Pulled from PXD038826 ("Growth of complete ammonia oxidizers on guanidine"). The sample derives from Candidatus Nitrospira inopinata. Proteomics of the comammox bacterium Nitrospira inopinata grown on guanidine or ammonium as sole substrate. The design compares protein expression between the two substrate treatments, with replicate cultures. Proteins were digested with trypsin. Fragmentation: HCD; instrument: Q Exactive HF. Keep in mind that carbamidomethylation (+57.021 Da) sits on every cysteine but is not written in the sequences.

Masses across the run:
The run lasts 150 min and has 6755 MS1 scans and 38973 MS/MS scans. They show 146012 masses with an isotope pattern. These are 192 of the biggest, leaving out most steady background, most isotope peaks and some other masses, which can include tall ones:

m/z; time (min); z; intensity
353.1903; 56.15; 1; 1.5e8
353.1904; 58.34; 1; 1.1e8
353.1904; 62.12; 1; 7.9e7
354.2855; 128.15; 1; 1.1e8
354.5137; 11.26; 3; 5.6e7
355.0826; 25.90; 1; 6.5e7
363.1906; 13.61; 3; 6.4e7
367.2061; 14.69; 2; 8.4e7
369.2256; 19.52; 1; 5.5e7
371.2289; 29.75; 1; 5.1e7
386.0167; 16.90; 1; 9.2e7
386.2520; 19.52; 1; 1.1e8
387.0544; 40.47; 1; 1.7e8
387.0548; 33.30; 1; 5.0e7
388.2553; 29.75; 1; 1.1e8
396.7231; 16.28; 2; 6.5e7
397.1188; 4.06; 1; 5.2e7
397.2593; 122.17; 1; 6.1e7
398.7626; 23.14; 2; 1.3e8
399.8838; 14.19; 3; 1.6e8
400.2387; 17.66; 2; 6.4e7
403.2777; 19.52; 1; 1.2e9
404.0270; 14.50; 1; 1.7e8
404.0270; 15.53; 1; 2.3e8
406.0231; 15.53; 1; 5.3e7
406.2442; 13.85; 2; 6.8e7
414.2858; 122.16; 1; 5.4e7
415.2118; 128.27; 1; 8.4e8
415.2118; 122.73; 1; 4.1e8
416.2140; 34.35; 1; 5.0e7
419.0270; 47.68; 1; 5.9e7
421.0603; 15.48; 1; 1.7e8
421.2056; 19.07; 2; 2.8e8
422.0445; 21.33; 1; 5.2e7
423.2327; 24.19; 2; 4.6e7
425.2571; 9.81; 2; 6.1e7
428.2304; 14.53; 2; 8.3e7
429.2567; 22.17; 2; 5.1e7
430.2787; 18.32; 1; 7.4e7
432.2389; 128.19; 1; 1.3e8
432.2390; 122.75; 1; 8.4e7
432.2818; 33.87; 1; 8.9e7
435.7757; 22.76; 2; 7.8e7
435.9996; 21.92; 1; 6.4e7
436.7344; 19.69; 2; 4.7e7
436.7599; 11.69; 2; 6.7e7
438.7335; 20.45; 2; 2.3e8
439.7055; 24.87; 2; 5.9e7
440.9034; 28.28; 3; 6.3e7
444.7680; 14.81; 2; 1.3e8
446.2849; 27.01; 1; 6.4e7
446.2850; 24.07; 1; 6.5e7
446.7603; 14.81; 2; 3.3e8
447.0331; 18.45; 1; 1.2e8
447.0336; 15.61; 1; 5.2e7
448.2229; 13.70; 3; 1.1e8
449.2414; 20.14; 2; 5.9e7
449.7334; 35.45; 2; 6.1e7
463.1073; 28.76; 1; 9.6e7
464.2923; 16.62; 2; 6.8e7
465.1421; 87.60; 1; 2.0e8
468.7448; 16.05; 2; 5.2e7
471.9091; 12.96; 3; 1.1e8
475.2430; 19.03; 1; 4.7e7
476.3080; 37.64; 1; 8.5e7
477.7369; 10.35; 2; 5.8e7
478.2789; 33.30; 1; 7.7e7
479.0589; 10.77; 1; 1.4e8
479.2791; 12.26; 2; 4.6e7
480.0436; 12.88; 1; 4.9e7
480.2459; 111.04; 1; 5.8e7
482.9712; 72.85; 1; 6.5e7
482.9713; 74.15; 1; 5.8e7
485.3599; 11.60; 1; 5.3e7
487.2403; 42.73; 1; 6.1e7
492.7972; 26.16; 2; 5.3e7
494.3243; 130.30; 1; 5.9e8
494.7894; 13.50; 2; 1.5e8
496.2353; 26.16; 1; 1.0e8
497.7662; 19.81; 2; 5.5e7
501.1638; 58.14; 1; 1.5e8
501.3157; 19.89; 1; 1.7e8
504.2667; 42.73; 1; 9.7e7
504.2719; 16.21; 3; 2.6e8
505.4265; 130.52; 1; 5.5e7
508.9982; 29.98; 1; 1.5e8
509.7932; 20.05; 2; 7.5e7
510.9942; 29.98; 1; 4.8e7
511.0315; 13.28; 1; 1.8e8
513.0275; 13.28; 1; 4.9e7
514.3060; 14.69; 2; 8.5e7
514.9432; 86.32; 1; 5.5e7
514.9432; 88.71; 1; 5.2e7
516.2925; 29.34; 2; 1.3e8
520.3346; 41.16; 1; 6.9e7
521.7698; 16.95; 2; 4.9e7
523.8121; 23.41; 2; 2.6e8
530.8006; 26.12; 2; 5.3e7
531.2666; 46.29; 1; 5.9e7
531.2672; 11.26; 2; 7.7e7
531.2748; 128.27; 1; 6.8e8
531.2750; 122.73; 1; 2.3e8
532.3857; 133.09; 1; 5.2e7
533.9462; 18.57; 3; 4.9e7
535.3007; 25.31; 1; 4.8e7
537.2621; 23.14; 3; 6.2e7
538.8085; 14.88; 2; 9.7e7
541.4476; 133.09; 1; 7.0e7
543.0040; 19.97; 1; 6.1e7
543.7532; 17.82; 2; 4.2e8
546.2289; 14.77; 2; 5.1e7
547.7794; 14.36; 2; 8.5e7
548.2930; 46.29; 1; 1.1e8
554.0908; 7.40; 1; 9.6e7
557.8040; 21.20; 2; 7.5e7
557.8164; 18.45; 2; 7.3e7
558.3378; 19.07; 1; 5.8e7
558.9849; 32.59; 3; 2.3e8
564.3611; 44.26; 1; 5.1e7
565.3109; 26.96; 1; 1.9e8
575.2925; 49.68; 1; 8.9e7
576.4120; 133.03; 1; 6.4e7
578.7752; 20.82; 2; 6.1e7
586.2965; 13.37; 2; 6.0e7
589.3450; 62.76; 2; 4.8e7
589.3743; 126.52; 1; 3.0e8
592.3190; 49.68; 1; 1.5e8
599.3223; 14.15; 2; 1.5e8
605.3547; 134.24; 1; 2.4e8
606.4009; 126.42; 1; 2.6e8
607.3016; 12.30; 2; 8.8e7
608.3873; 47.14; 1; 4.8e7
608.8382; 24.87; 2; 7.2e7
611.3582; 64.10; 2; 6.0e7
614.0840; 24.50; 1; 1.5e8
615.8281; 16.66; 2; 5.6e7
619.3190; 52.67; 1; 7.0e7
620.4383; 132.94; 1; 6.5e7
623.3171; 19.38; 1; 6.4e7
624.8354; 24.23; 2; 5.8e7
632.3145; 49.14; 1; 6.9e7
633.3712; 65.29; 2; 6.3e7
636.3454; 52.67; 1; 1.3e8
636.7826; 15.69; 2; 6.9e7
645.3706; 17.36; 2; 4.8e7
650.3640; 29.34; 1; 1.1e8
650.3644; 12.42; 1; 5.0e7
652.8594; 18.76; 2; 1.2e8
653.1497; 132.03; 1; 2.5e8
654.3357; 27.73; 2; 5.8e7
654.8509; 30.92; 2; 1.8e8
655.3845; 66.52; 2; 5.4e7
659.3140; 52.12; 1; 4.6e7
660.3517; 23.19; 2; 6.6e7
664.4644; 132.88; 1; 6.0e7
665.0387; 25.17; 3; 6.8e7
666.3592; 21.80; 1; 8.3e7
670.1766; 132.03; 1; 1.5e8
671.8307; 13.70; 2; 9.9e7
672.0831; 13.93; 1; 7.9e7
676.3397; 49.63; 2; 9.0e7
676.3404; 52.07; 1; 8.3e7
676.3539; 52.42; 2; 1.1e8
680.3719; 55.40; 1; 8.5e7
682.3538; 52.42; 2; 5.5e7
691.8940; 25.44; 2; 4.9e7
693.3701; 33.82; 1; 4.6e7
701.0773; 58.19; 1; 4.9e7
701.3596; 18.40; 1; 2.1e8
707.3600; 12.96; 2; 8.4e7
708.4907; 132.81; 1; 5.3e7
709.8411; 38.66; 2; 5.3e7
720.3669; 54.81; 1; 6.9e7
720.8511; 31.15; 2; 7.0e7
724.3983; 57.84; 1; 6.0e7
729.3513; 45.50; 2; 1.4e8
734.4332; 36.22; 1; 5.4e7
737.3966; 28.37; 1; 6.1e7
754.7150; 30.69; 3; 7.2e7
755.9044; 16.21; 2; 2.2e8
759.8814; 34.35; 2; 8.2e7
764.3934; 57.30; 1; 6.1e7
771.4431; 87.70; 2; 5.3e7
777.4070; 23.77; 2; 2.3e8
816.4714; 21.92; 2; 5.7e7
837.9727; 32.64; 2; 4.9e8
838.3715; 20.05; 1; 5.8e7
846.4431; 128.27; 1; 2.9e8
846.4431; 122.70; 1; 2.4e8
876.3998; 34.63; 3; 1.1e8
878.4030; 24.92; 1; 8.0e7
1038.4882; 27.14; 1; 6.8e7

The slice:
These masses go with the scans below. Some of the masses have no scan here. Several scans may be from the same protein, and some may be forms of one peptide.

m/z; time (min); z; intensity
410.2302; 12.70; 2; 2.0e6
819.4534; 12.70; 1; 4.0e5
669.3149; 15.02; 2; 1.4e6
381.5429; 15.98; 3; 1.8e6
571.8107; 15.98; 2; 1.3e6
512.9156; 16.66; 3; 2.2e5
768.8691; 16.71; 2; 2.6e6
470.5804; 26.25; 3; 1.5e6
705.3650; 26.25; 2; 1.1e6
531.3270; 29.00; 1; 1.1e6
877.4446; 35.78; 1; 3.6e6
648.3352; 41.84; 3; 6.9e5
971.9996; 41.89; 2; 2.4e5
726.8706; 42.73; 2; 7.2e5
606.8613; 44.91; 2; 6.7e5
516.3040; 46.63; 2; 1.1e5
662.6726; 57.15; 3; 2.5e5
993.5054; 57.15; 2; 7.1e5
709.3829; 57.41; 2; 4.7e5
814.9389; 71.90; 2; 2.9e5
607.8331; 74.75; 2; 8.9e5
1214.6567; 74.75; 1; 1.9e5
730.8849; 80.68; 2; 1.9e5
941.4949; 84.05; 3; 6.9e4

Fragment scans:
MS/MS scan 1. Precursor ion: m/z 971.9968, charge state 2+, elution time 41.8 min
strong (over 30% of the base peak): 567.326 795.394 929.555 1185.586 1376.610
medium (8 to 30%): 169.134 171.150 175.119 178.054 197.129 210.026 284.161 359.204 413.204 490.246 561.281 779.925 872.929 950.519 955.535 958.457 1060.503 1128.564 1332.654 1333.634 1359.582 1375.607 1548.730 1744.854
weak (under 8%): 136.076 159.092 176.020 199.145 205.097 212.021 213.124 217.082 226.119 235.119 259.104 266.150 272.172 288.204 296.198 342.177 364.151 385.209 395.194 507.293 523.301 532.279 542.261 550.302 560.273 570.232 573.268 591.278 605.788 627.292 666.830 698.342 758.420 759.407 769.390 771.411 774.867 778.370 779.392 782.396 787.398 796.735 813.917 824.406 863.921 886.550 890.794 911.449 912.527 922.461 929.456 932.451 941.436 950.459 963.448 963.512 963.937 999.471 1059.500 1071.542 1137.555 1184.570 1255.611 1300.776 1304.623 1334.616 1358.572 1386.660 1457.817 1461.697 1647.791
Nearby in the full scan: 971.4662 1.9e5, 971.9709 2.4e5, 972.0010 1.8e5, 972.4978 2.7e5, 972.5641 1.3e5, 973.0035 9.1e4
Assignment: VVPVSEFGGLYPHAMPSR
Estimated probability: 99%
Fragment matches: 175.119 y1, 359.204 y3, 490.246 y4, 561.281 y5, 698.342 y6, 795.394 y7, 958.457 y8, 1071.542 y9, 1128.564 y10, 1185.586 y11, 1332.654 y12, 666.830 y12²⁺, 1461.697 y13, 1548.730 y14, 774.867 y14²⁺, 1647.791 y15, 824.406 y15²⁺, 1744.854 y16, 872.929 y16²⁺, 922.461 y17²⁺, 199.145 b2, 296.198 b3, 342.177 y3-NH3, 778.370 y7-NH3, 941.436 y8-NH3, 863.921 y16-H2O²⁺, 171.150 a2, 266.150 int. PVS-H2O, 284.161 int. PVS, 364.151 int. SEF, 413.204 int. PVSE, 560.273 int. PVSEF, 136.076 Y immonium

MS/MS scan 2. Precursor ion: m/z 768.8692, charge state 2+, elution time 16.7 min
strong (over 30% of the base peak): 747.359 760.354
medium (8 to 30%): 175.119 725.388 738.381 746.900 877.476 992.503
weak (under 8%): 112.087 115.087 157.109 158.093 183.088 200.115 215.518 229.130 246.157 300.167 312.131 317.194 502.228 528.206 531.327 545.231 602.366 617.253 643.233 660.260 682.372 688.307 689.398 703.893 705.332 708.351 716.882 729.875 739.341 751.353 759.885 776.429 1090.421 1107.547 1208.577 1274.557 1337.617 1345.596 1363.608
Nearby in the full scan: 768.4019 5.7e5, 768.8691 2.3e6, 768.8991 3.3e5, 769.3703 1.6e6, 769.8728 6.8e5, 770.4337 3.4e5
Assignment: [+43.0058]-RETDDTSSATLAAR
Estimated probability: 90%
Fragment matches: 175.119 y1, 246.157 y2, 317.194 y3, 531.327 y5, 602.366 y6, 689.398 y7, 776.429 y8, 877.476 y9, 992.503 y10, 1208.577 y12, 1337.617 y13, 200.115 b1, 545.231 b4, 660.260 b5, 157.109 y1-H2O, 158.093 y1-NH3, 229.130 y2-NH3, 300.167 y3-NH3, 312.131 b2-NH3, 528.206 b4-NH3, 643.233 b5-NH3, 1090.421 b10-NH3, 1274.557 b12-NH3, 1345.596 b13-NH3, 760.354 prec-NH3²⁺, 112.087 R-NH3 immonium

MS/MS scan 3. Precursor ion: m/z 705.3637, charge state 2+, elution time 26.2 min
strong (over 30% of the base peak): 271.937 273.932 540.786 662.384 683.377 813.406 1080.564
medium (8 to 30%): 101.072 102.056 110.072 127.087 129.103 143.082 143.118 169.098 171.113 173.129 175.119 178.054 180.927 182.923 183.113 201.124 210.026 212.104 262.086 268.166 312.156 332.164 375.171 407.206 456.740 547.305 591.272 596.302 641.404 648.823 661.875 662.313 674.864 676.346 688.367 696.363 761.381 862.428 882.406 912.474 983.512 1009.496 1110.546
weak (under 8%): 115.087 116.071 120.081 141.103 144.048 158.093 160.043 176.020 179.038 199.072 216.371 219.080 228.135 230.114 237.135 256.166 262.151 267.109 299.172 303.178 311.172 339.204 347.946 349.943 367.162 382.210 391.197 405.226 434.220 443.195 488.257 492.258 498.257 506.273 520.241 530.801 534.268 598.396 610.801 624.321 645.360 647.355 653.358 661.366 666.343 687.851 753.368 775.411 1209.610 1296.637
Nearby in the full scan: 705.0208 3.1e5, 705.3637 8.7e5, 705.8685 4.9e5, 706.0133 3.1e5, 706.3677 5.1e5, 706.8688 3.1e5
Assignment: LSEPAVHELMQR
Estimated probability: 99%
Fragment matches: 175.119 y1, 303.178 y2, 434.220 y3, 547.305 y4, 676.346 y5, 813.406 y6, 407.206 y6²⁺, 912.474 y7, 456.740 y7²⁺, 983.512 y8, 492.258 y8²⁺, 1080.564 y9, 540.786 y9²⁺, 1209.610 y10, 1296.637 y11, 648.823 y11²⁺, 201.124 b2, 498.257 b5, 158.093 y1-NH3, 596.302 y10-H2O²⁺, 183.113 b2-H2O, 312.156 b3-H2O, 173.129 a2, 696.363 prec-H2O²⁺, 141.103 int. PA-CO, 143.118 int. AV-CO, 169.098 int. PA, 171.113 int. AV, 237.135 int. VH, 267.109 int. HE, 268.166 int. PAV, 405.226 int. PAVH, 534.268 int. PAVHE, 647.355 int. PAVHEL, 101.072 Q immonium, 102.056 E immonium, 110.072 H immonium

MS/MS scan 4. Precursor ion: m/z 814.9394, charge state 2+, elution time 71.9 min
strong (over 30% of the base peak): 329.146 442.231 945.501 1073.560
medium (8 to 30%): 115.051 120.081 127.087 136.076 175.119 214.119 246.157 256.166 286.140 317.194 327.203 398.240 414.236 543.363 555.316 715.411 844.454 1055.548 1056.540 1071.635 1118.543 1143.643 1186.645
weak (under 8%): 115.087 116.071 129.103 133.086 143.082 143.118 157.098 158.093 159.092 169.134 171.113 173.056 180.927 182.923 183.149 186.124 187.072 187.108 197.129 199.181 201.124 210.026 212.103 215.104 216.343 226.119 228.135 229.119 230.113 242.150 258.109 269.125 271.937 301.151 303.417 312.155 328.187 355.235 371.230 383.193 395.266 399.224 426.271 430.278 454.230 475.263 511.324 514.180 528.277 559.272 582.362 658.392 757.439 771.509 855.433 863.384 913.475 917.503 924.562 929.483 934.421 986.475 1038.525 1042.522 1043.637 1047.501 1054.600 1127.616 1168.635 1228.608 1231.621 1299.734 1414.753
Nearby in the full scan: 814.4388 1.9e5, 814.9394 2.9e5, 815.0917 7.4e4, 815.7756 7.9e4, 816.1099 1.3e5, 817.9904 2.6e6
Assignment: [+43.0058]-VIAAIALAYEVHCR
Estimated probability: 40%
Fragment matches: 175.119 y1, 863.384 y6, 934.421 y7, 1047.501 y8, 1118.543 y9, 1231.621 y10, 143.082 b1, 256.166 b2, 327.203 b3, 398.240 b4, 511.324 b5, 582.362 b6, 158.093 y1-NH3, 115.087 a1, 136.076 Y immonium

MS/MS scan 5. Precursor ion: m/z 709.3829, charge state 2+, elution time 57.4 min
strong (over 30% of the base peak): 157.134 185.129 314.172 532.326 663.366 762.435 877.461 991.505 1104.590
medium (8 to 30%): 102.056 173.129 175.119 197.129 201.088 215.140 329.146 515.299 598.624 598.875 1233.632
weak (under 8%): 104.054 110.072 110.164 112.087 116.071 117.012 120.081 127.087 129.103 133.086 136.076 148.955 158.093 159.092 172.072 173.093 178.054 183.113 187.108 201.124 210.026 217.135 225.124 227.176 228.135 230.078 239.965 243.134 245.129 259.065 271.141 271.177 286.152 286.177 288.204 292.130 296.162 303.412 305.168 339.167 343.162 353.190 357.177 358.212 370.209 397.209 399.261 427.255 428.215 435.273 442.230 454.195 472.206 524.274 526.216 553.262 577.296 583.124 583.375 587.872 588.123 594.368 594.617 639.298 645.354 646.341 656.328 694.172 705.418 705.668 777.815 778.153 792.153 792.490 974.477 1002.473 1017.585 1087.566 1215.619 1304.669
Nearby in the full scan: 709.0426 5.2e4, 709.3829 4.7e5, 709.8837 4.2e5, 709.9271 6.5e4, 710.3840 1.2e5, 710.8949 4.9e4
Assignment: LAEINDVMPFLR
Estimated probability: 99%
Fragment matches: 175.119 y1, 288.204 y2, 435.273 y3, 532.326 y4, 663.366 y5, 762.435 y6, 877.461 y7, 991.505 y8, 1104.590 y9, 1233.632 y10, 1304.669 y11, 185.129 b2, 314.172 b3, 427.255 b4, 656.328 b6, 158.093 y1-NH3, 271.177 y2-NH3, 515.299 y4-NH3, 646.341 y5-NH3, 974.477 y8-NH3, 1087.566 y9-NH3, 1215.619 y10-H2O, 296.162 b3-H2O, 524.274 b5-NH3, 639.298 b6-NH3, 157.134 a2, 286.177 a3, 399.261 a4, 173.093 int. AE-CO, 201.088 int. AE, 215.140 int. EI-CO, 217.135 int. PF-CO, 225.124 int. EI-H2O, 228.135 int. IN, 230.078 int. ND, 243.134 int. EI, 245.129 int. PF, 329.146 int. NDV, 339.167 int. EIN-H2O, 343.162 int. IND, 357.177 int. EIN, 358.212 int. PFL, 428.215 int. AEIN, 442.230 int. INDV, 472.206 int. EIND, 102.056 E immonium, 104.054 M immonium, 112.087 R-NH3 immonium, 120.081 F immonium

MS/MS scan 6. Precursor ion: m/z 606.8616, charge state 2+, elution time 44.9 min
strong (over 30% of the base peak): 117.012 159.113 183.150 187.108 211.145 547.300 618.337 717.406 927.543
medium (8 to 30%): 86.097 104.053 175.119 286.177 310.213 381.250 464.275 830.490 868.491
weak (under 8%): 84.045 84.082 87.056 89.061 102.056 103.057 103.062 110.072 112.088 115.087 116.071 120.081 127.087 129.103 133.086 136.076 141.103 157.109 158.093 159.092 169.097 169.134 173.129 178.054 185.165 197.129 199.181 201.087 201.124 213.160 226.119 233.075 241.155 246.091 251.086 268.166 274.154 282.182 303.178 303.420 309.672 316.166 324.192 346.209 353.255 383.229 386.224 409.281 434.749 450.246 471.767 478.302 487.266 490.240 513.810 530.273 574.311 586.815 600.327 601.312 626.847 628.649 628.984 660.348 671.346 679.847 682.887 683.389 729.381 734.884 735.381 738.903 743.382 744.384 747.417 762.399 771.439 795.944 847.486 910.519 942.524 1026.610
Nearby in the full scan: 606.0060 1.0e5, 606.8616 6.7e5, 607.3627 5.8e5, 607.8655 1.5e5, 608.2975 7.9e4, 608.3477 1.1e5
Assignment: SVVPIVAPFAGR
Estimated probability: 99%
Fragment matches: 175.119 y1, 303.178 y3, 450.246 y4, 547.300 y5, 618.337 y6, 309.672 y6²⁺, 717.406 y7, 830.490 y8, 927.543 y9, 464.275 y9²⁺, 1026.610 y10, 513.810 y10²⁺, 187.108 b2, 286.177 b3, 383.229 b4, 157.109 y1-H2O, 158.093 y1-NH3, 530.273 y5-NH3, 601.312 y6-NH3, 910.519 y9-NH3, 169.097 b2-H2O, 268.166 b3-H2O, 478.302 b5-H2O, 159.113 a2, 169.134 int. VP-CO, 183.150 int. PI-CO, 185.165 int. IV-CO, 197.129 int. VP, 211.145 int. PI, 213.160 int. IV, 310.213 int. VPI, 316.166 int. APF, 381.250 int. PIVA, 409.281 int. VVPI, 86.097 L/I immonium, 112.088 R-NH3 immonium, 120.081 F immonium

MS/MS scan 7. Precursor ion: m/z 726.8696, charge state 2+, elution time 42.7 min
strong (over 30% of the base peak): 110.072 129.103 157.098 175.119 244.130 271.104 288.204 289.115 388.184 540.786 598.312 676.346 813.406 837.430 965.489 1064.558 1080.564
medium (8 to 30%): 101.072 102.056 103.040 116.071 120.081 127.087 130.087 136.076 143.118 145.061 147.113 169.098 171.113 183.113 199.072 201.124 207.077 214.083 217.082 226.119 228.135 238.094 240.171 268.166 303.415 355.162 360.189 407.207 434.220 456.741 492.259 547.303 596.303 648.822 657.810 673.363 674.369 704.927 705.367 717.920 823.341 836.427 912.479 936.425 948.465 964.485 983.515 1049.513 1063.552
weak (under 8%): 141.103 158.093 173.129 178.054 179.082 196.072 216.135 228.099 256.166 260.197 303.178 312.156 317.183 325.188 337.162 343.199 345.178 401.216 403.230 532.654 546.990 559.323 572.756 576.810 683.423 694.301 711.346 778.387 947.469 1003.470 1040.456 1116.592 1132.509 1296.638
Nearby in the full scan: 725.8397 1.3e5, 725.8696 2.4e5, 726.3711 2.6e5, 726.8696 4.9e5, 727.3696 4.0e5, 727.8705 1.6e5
Compared with scan 3, this peptide measures about 43.01 Da heavier. Recurring here: scan 3's y7, y7²⁺, y8, y8²⁺, y9, y9²⁺, y11 and y11²⁺. Moved by the same mass: scan 3's b2 to 244.130.
Assignment: [+43.0058]-LSEPAVHELMQR
Estimated probability: 90%
Fragment matches: 175.119 y1, 303.178 y2, 434.220 y3, 547.303 y4, 676.346 y5, 813.406 y6, 407.207 y6²⁺, 912.479 y7, 456.741 y7²⁺, 983.515 y8, 492.259 y8²⁺, 1080.564 y9, 540.786 y9²⁺, 1296.638 y11, 648.822 y11²⁺, 157.098 b1, 244.130 b2, 158.093 y1-NH3, 596.303 y10-H2O²⁺, 226.119 b2-H2O, 355.162 b3-H2O, 129.103 a1, 216.135 a2, 345.178 a3, 141.103 int. PA-CO, 143.118 int. AV-CO, 169.098 int. PA, 171.113 int. AV, 199.072 int. SE-H2O, 217.082 int. SE, 268.166 int. PAV, 101.072 Q immonium, 102.056 E immonium, 110.072 H immonium

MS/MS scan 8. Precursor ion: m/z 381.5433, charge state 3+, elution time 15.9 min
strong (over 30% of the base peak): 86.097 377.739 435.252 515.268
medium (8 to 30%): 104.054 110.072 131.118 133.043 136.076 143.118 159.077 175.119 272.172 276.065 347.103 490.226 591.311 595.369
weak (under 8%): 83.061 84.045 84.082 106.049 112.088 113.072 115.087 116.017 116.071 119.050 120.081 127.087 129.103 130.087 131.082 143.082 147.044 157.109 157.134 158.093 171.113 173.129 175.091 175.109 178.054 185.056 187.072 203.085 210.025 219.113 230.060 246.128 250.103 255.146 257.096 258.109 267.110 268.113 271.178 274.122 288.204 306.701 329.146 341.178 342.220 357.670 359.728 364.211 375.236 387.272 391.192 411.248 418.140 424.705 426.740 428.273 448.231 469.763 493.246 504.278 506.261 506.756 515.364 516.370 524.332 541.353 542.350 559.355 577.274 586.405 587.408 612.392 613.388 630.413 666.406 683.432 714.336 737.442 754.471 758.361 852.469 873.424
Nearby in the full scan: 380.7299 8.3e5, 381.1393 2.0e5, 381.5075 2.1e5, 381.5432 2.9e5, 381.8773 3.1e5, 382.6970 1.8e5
Assignment: LCDAAALRPR
Estimated probability: 99%
Fragment matches: 175.119 y1, 272.172 y2, 428.273 y3, 541.353 y4, 612.392 y5, 306.701 y5²⁺, 683.432 y6, 342.220 y6²⁺, 754.471 y7, 377.739 y7²⁺, 435.252 y8²⁺, 515.268 y9²⁺, 274.122 b2, 157.109 y1-H2O, 158.093 y1-NH3, 255.146 y2-NH3, 411.248 y3-NH3, 524.332 y4-NH3, 595.369 y5-NH3, 666.406 y6-NH3, 737.442 y7-NH3, 852.469 y8-NH3, 426.740 y8-NH3²⁺, 506.261 y9-H2O²⁺, 506.756 y9-NH3²⁺, 246.128 a2, 115.087 int. AA-CO, 143.082 int. AA, 159.077 int. DA-CO, 187.072 int. DA, 258.109 int. DAA, 276.065 int. CD, 329.146 int. DAAA, 347.103 int. CDA, 418.140 int. CDAA, 86.097 L/I immonium, 112.088 R-NH3 immonium, 133.043 C(cam) immonium

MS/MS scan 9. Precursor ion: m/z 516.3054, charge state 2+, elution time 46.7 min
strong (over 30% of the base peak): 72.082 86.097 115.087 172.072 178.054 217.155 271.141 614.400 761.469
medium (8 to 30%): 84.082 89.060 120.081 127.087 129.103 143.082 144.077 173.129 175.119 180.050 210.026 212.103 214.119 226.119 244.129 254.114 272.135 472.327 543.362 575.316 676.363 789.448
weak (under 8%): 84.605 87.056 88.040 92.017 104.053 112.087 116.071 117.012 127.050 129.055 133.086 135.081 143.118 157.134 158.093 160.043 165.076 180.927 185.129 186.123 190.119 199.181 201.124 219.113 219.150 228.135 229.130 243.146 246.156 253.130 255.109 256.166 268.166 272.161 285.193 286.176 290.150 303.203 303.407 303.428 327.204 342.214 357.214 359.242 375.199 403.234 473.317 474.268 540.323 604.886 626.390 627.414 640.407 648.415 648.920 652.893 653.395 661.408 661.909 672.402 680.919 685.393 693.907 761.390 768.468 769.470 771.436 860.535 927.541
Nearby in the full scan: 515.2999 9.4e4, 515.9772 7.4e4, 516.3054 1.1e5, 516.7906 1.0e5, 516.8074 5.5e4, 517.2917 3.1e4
Assignment: NGVFAALLAR
Estimated probability: 99%
Fragment matches: 175.119 y1, 246.156 y2, 359.242 y3, 472.327 y4, 543.362 y5, 614.400 y6, 761.469 y7, 860.535 y8, 172.072 b2, 271.141 b3, 158.093 y1-NH3, 229.130 y2-NH3, 342.214 y3-NH3, 253.130 b3-H2O, 254.114 b3-NH3, 87.056 a1, 144.077 a2, 243.146 a3, 115.087 int. AA-CO, 143.082 int. AA, 157.134 int. AL-CO, 185.129 int. AL, 219.113 int. FA, 256.166 int. AAL, 290.150 int. FAA, 403.234 int. FAAL, 72.082 V immonium, 86.097 L/I immonium, 112.087 R-NH3 immonium, 120.081 F immonium

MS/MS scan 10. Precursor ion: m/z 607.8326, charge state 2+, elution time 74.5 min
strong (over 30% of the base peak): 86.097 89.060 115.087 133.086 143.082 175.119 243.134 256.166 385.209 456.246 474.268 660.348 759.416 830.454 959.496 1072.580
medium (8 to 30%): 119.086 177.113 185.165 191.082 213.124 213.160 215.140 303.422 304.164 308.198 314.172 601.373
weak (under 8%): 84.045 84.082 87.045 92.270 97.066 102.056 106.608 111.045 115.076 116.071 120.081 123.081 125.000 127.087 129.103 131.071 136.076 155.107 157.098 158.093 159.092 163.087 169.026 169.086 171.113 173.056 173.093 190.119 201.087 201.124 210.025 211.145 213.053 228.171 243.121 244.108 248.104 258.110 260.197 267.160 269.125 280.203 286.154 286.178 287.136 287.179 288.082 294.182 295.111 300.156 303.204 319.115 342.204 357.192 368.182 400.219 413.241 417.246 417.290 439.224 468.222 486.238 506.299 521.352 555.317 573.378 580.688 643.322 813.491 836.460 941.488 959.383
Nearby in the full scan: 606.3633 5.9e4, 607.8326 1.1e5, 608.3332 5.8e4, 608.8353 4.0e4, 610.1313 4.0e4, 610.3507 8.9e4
Assignment: [+43.0058]-VIEAVWGLER
Estimated probability: 90%
Fragment matches: 175.119 y1, 304.164 y2, 417.246 y3, 474.268 y4, 660.348 y5, 759.416 y6, 830.454 y7, 959.496 y8, 1072.580 y9, 143.082 b1, 256.166 b2, 385.209 b3, 456.246 b4, 555.317 b5, 158.093 y1-NH3, 286.154 y2-H2O, 287.136 y2-NH3, 400.219 y3-NH3, 643.322 y5-NH3, 941.488 y8-H2O, 115.087 a1, 228.171 a2, 171.113 int. AV, 173.093 int. EA-CO, 201.087 int. EA, 215.140 int. IE-CO, 243.134 int. IE, 244.108 int. WG, 300.156 int. EAV, 314.172 int. IEA, 357.192 int. AVW, 413.241 int. IEAV, 486.238 int. EAVW, 84.045 E-H2O immonium, 86.097 L/I immonium, 102.056 E immonium, 159.092 W immonium

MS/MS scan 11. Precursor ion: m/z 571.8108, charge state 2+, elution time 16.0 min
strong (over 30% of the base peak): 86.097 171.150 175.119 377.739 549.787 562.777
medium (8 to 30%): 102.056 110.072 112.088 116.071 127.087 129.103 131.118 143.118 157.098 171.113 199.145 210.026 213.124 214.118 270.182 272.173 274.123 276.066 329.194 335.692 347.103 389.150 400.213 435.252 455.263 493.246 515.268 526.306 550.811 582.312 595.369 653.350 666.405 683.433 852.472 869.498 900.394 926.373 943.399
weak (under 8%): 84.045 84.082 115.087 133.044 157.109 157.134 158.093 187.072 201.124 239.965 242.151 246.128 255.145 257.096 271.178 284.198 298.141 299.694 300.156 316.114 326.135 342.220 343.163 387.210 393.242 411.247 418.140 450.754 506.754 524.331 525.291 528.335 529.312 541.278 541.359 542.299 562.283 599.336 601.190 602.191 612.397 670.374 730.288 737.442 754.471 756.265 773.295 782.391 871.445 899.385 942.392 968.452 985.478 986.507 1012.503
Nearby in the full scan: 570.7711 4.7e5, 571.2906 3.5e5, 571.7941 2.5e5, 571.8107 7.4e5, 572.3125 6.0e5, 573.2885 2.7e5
Same neutral mass as scan 8, in a different charge state and at about the same time. Recurring here: scan 8's y4, y5, y6, y6²⁺, y7, y7²⁺, y8²⁺ and y9²⁺.
Assignment: LCDAAALRPR
Estimated probability: 99%
Fragment matches: 175.119 y1, 272.173 y2, 541.359 y4, 612.397 y5, 683.433 y6, 342.220 y6²⁺, 754.471 y7, 377.739 y7²⁺, 869.498 y8, 435.252 y8²⁺, 515.268 y9²⁺, 274.123 b2, 389.150 b3, 871.445 b8, 157.109 y1-H2O, 158.093 y1-NH3, 255.145 y2-NH3, 411.247 y3-NH3, 524.331 y4-NH3, 595.369 y5-NH3, 666.405 y6-NH3, 737.442 y7-NH3, 852.472 y8-NH3, 1012.503 y9-NH3, 506.754 y9-NH3²⁺, 246.128 a2, 214.118 int. AAA, 347.103 int. CDA, 418.140 int. CDAA, 86.097 L/I immonium, 112.088 R-NH3 immonium, 133.044 C(cam) immonium

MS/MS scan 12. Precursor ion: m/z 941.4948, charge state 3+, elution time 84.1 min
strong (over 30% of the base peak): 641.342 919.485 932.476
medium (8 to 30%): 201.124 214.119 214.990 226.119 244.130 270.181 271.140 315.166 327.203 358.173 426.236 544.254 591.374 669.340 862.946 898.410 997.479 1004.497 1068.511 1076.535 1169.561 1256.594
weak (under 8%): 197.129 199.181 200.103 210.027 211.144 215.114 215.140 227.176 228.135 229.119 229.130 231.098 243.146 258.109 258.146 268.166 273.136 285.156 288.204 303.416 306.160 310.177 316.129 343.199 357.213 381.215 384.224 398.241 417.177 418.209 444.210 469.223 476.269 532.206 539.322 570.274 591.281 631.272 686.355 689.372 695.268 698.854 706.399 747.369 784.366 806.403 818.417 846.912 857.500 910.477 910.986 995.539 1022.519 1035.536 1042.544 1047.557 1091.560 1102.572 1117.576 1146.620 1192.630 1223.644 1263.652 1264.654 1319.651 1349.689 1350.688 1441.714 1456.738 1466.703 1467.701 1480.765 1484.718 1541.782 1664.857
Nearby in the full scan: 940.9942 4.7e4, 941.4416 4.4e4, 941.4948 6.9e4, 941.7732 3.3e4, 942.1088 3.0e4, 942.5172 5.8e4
Assignment: no reliable match

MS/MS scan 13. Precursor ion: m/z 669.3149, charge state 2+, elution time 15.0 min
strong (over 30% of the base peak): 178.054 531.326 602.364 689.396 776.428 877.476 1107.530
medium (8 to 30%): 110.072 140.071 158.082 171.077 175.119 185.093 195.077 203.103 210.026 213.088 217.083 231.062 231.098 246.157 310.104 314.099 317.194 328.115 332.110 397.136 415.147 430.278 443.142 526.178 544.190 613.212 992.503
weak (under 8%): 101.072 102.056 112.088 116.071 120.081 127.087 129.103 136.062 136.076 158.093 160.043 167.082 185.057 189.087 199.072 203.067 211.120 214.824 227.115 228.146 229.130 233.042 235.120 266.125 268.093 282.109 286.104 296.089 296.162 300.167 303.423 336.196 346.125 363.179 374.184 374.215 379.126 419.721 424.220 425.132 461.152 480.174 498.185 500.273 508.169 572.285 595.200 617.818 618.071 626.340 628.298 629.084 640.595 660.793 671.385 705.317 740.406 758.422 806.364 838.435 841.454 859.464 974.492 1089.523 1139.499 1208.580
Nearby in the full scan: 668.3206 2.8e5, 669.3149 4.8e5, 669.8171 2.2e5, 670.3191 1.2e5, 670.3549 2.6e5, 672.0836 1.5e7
Against scan 2, the neutral mass is about 199.11 Da lighter. Shared peaks include that scan's y3, y5, y6, y7, y8, y9, y10 and y12. Moved by the same mass: scan 2's b4 to 346.125 (b3 here), b5 to 461.152 (b4 here).
Assignment: ETDDTSSATLAAR
Estimated probability: 99%
Fragment matches: 175.119 y1, 246.157 y2, 317.194 y3, 430.278 y4, 531.326 y5, 602.364 y6, 689.396 y7, 776.428 y8, 877.476 y9, 992.503 y10, 1107.530 y11, 1208.580 y12, 231.098 b2, 346.125 b3, 461.152 b4, 158.093 y1-NH3, 228.146 y2-H2O, 229.130 y2-NH3, 300.167 y3-NH3, 671.385 y7-H2O, 336.196 y7-H2O²⁺, 758.422 y8-H2O, 859.464 y9-H2O, 974.492 y10-H2O, 1089.523 y11-H2O, 213.088 b2-H2O, 328.115 b3-H2O, 443.142 b4-H2O, 544.190 b5-H2O, 102.056 a1, 203.103 a2, 171.077 int. TS-H2O, 189.087 int. TS, 199.072 int. TD-H2O, 203.067 int. DD-CO, 217.083 int. TD, 231.062 int. DD, 314.099 int. TDD-H2O, 332.110 int. TDD, 112.088 R-NH3 immonium

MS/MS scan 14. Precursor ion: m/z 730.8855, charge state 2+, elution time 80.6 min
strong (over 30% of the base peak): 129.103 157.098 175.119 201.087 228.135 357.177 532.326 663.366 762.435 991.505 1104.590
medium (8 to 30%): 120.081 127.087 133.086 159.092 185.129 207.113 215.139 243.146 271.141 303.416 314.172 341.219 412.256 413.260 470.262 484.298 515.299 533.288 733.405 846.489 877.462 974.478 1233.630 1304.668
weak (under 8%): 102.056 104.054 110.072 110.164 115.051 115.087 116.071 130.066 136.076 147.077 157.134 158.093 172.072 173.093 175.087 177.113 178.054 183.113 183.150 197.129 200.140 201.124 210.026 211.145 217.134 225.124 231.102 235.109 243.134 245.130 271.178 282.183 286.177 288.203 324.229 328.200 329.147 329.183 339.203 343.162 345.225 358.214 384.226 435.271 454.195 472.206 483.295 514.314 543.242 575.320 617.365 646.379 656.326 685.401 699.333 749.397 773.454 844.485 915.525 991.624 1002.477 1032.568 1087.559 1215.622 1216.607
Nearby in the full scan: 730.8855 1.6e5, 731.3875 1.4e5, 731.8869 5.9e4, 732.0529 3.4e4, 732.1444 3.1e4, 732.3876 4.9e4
Compared with scan 5, the neutral mass is about 43.01 Da heavier. The peaks in common include that scan's y4, y5, y6, y7, y8, y9, y10 and y11. Moved by the same mass: that scan's b2 to 228.135, b3 to 357.177, b4 to 470.262, b6 to 699.333.
Assignment: [+43.0058]-LAEINDVMPFLR
Estimated probability: 90%
Fragment matches: 175.119 y1, 288.203 y2, 435.271 y3, 532.326 y4, 663.366 y5, 762.435 y6, 877.462 y7, 991.505 y8, 1104.590 y9, 1233.630 y10, 1304.668 y11, 157.098 b1, 228.135 b2, 357.177 b3, 470.262 b4, 699.333 b6, 158.093 y1-NH3, 271.178 y2-NH3, 514.314 y4-H2O, 515.299 y4-NH3, 974.478 y8-NH3, 1087.559 y9-NH3, 1215.622 y10-H2O, 1216.607 y10-NH3, 129.103 a1, 200.140 a2, 329.183 a3, 173.093 int. AE-CO, 201.087 int. AE, 215.139 int. EI-CO, 217.134 int. PF-CO, 225.124 int. EI-H2O, 243.134 int. EI, 245.130 int. PF, 314.172 int. AEI, 329.147 int. NDV, 343.162 int. IND, 358.214 int. PFL, 472.206 int. EIND, 102.056 E immonium, 104.054 M immonium, 120.081 F immonium

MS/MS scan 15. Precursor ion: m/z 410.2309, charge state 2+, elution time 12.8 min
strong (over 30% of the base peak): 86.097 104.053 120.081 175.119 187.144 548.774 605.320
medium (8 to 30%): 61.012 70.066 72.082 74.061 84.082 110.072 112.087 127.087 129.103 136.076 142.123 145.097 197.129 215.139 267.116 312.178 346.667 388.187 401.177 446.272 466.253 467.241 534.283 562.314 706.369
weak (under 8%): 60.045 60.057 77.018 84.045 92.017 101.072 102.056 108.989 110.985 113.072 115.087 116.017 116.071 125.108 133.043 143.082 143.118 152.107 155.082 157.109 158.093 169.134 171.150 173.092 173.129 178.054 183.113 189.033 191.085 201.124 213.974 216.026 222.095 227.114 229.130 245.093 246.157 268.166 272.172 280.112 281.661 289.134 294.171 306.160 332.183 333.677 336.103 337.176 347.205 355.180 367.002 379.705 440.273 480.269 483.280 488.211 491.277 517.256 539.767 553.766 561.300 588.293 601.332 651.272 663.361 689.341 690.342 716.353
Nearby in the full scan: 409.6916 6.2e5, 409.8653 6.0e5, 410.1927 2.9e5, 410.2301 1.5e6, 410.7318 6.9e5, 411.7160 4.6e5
Assignment: LTAGK[+43.0058]MR
Estimated probability: 90%
Fragment matches: 175.119 y1, 306.160 y2, 534.283 y4, 605.320 y5, 706.369 y6, 215.139 b2, 157.109 y1-H2O, 158.093 y1-NH3, 289.134 y2-NH3, 517.256 y4-NH3, 588.293 y5-NH3, 689.341 y6-NH3, 197.129 b2-H2O, 268.166 b3-H2O, 187.144 a2, 74.061 T immonium, 86.097 L/I immonium, 104.053 M immonium, 112.087 R-NH3 immonium

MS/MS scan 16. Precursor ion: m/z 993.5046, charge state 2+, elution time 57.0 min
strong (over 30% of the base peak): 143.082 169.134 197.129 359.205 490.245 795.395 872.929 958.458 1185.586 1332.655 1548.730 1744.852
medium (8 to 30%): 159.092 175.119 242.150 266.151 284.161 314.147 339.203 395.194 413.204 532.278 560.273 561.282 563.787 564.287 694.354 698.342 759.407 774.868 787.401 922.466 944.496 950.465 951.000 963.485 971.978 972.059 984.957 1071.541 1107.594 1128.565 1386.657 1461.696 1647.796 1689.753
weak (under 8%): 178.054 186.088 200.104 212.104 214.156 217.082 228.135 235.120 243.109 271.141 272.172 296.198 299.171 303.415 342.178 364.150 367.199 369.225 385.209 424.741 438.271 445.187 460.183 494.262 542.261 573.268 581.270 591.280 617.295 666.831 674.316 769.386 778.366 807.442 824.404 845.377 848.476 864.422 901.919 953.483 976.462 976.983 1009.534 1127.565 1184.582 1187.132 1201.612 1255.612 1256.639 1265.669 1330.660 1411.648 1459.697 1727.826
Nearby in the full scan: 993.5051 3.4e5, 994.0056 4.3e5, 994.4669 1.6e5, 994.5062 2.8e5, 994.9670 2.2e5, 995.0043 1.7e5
Compared with scan 1, this peptide measures about 43.02 Da heavier. Recurring here: that scan's y13, y14, y14²⁺, y15, y15²⁺, y16, y16²⁺ and y17²⁺.
Assignment: [+43.0058]-VVPVSEFGGLYPHAMPSR
Estimated probability: 90%
Fragment matches: 175.119 y1, 359.205 y3, 490.245 y4, 561.282 y5, 698.342 y6, 795.395 y7, 958.458 y8, 1071.541 y9, 1128.565 y10, 1185.586 y11, 1332.655 y12, 666.831 y12²⁺, 1461.696 y13, 1548.730 y14, 774.868 y14²⁺, 1647.796 y15, 824.404 y15²⁺, 1744.852 y16, 872.929 y16²⁺, 922.466 y17²⁺, 143.082 b1, 242.150 b2, 339.203 b3, 438.271 b4, 342.178 y3-NH3, 778.366 y7-NH3, 1727.826 y16-NH3, 864.422 y16-NH3²⁺, 214.156 a2, 169.134 int. VP-CO, 197.129 int. VP, 217.082 int. SE, 228.135 int. GGL, 235.120 int. PH, 266.151 int. PVS-H2O, 284.161 int. PVS, 296.198 int. VPV, 364.150 int. SEF, 413.204 int. PVSE, 560.273 int. PVSEF, 617.295 int. PVSEFG

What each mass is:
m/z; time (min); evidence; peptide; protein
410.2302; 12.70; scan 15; LTAGK[+43.0058]MR; prpD
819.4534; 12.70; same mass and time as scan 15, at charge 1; LTAGK[+43.0058]MR; prpD
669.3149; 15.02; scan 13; ETDDTSSATLAAR; prpD
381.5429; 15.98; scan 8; LCDAAALRPR; prpD
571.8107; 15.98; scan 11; LCDAAALRPR; prpD
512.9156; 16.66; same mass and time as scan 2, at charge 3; [+43.0058]-RETDDTSSATLAAR; prpD
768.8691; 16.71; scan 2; [+43.0058]-RETDDTSSATLAAR; prpD
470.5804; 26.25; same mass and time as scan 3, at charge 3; LSEPAVHELMQR; prpD
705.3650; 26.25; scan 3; LSEPAVHELMQR; prpD
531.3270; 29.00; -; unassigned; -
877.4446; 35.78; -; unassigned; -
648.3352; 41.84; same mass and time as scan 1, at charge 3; VVPVSEFGGLYPHAMPSR; prpD
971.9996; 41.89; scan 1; VVPVSEFGGLYPHAMPSR; prpD
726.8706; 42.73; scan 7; [+43.0058]-LSEPAVHELMQR; prpD
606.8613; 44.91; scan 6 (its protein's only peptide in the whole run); SVVPIVAPFAGR; Putative Heavy metal efflux system, membrane fusion protein (A0A0S4KTE6) (rests on one peptide)
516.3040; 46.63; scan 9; NGVFAALLAR; prpD
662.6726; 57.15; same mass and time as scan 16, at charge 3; [+43.0058]-VVPVSEFGGLYPHAMPSR; prpD
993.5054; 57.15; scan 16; [+43.0058]-VVPVSEFGGLYPHAMPSR; prpD
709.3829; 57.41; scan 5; LAEINDVMPFLR; prpD
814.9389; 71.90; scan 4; [+43.0058]-VIAAIALAYEVHCR (only a guess); prpD, if the peptide is right
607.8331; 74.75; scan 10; [+43.0058]-VIEAVWGLER; prpD
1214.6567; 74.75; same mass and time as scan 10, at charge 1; [+43.0058]-VIEAVWGLER; prpD
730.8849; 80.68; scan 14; [+43.0058]-LAEINDVMPFLR; prpD
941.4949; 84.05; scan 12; unassigned; -

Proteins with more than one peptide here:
- Scans 1, 2, 3, 5, 7, 8, 9, 10, 11, 13, 14, 15 and 16: 9 peptides of 2-methylcitrate dehydratase (prpD, A0A0S4KNH1, Candidatus Nitrospira). These scans cover residues 6-19, 150-159, 222-231, 372-383, 386-403, 441-447 and 454-475 of its 479 residues. Scan 4 may belong here too.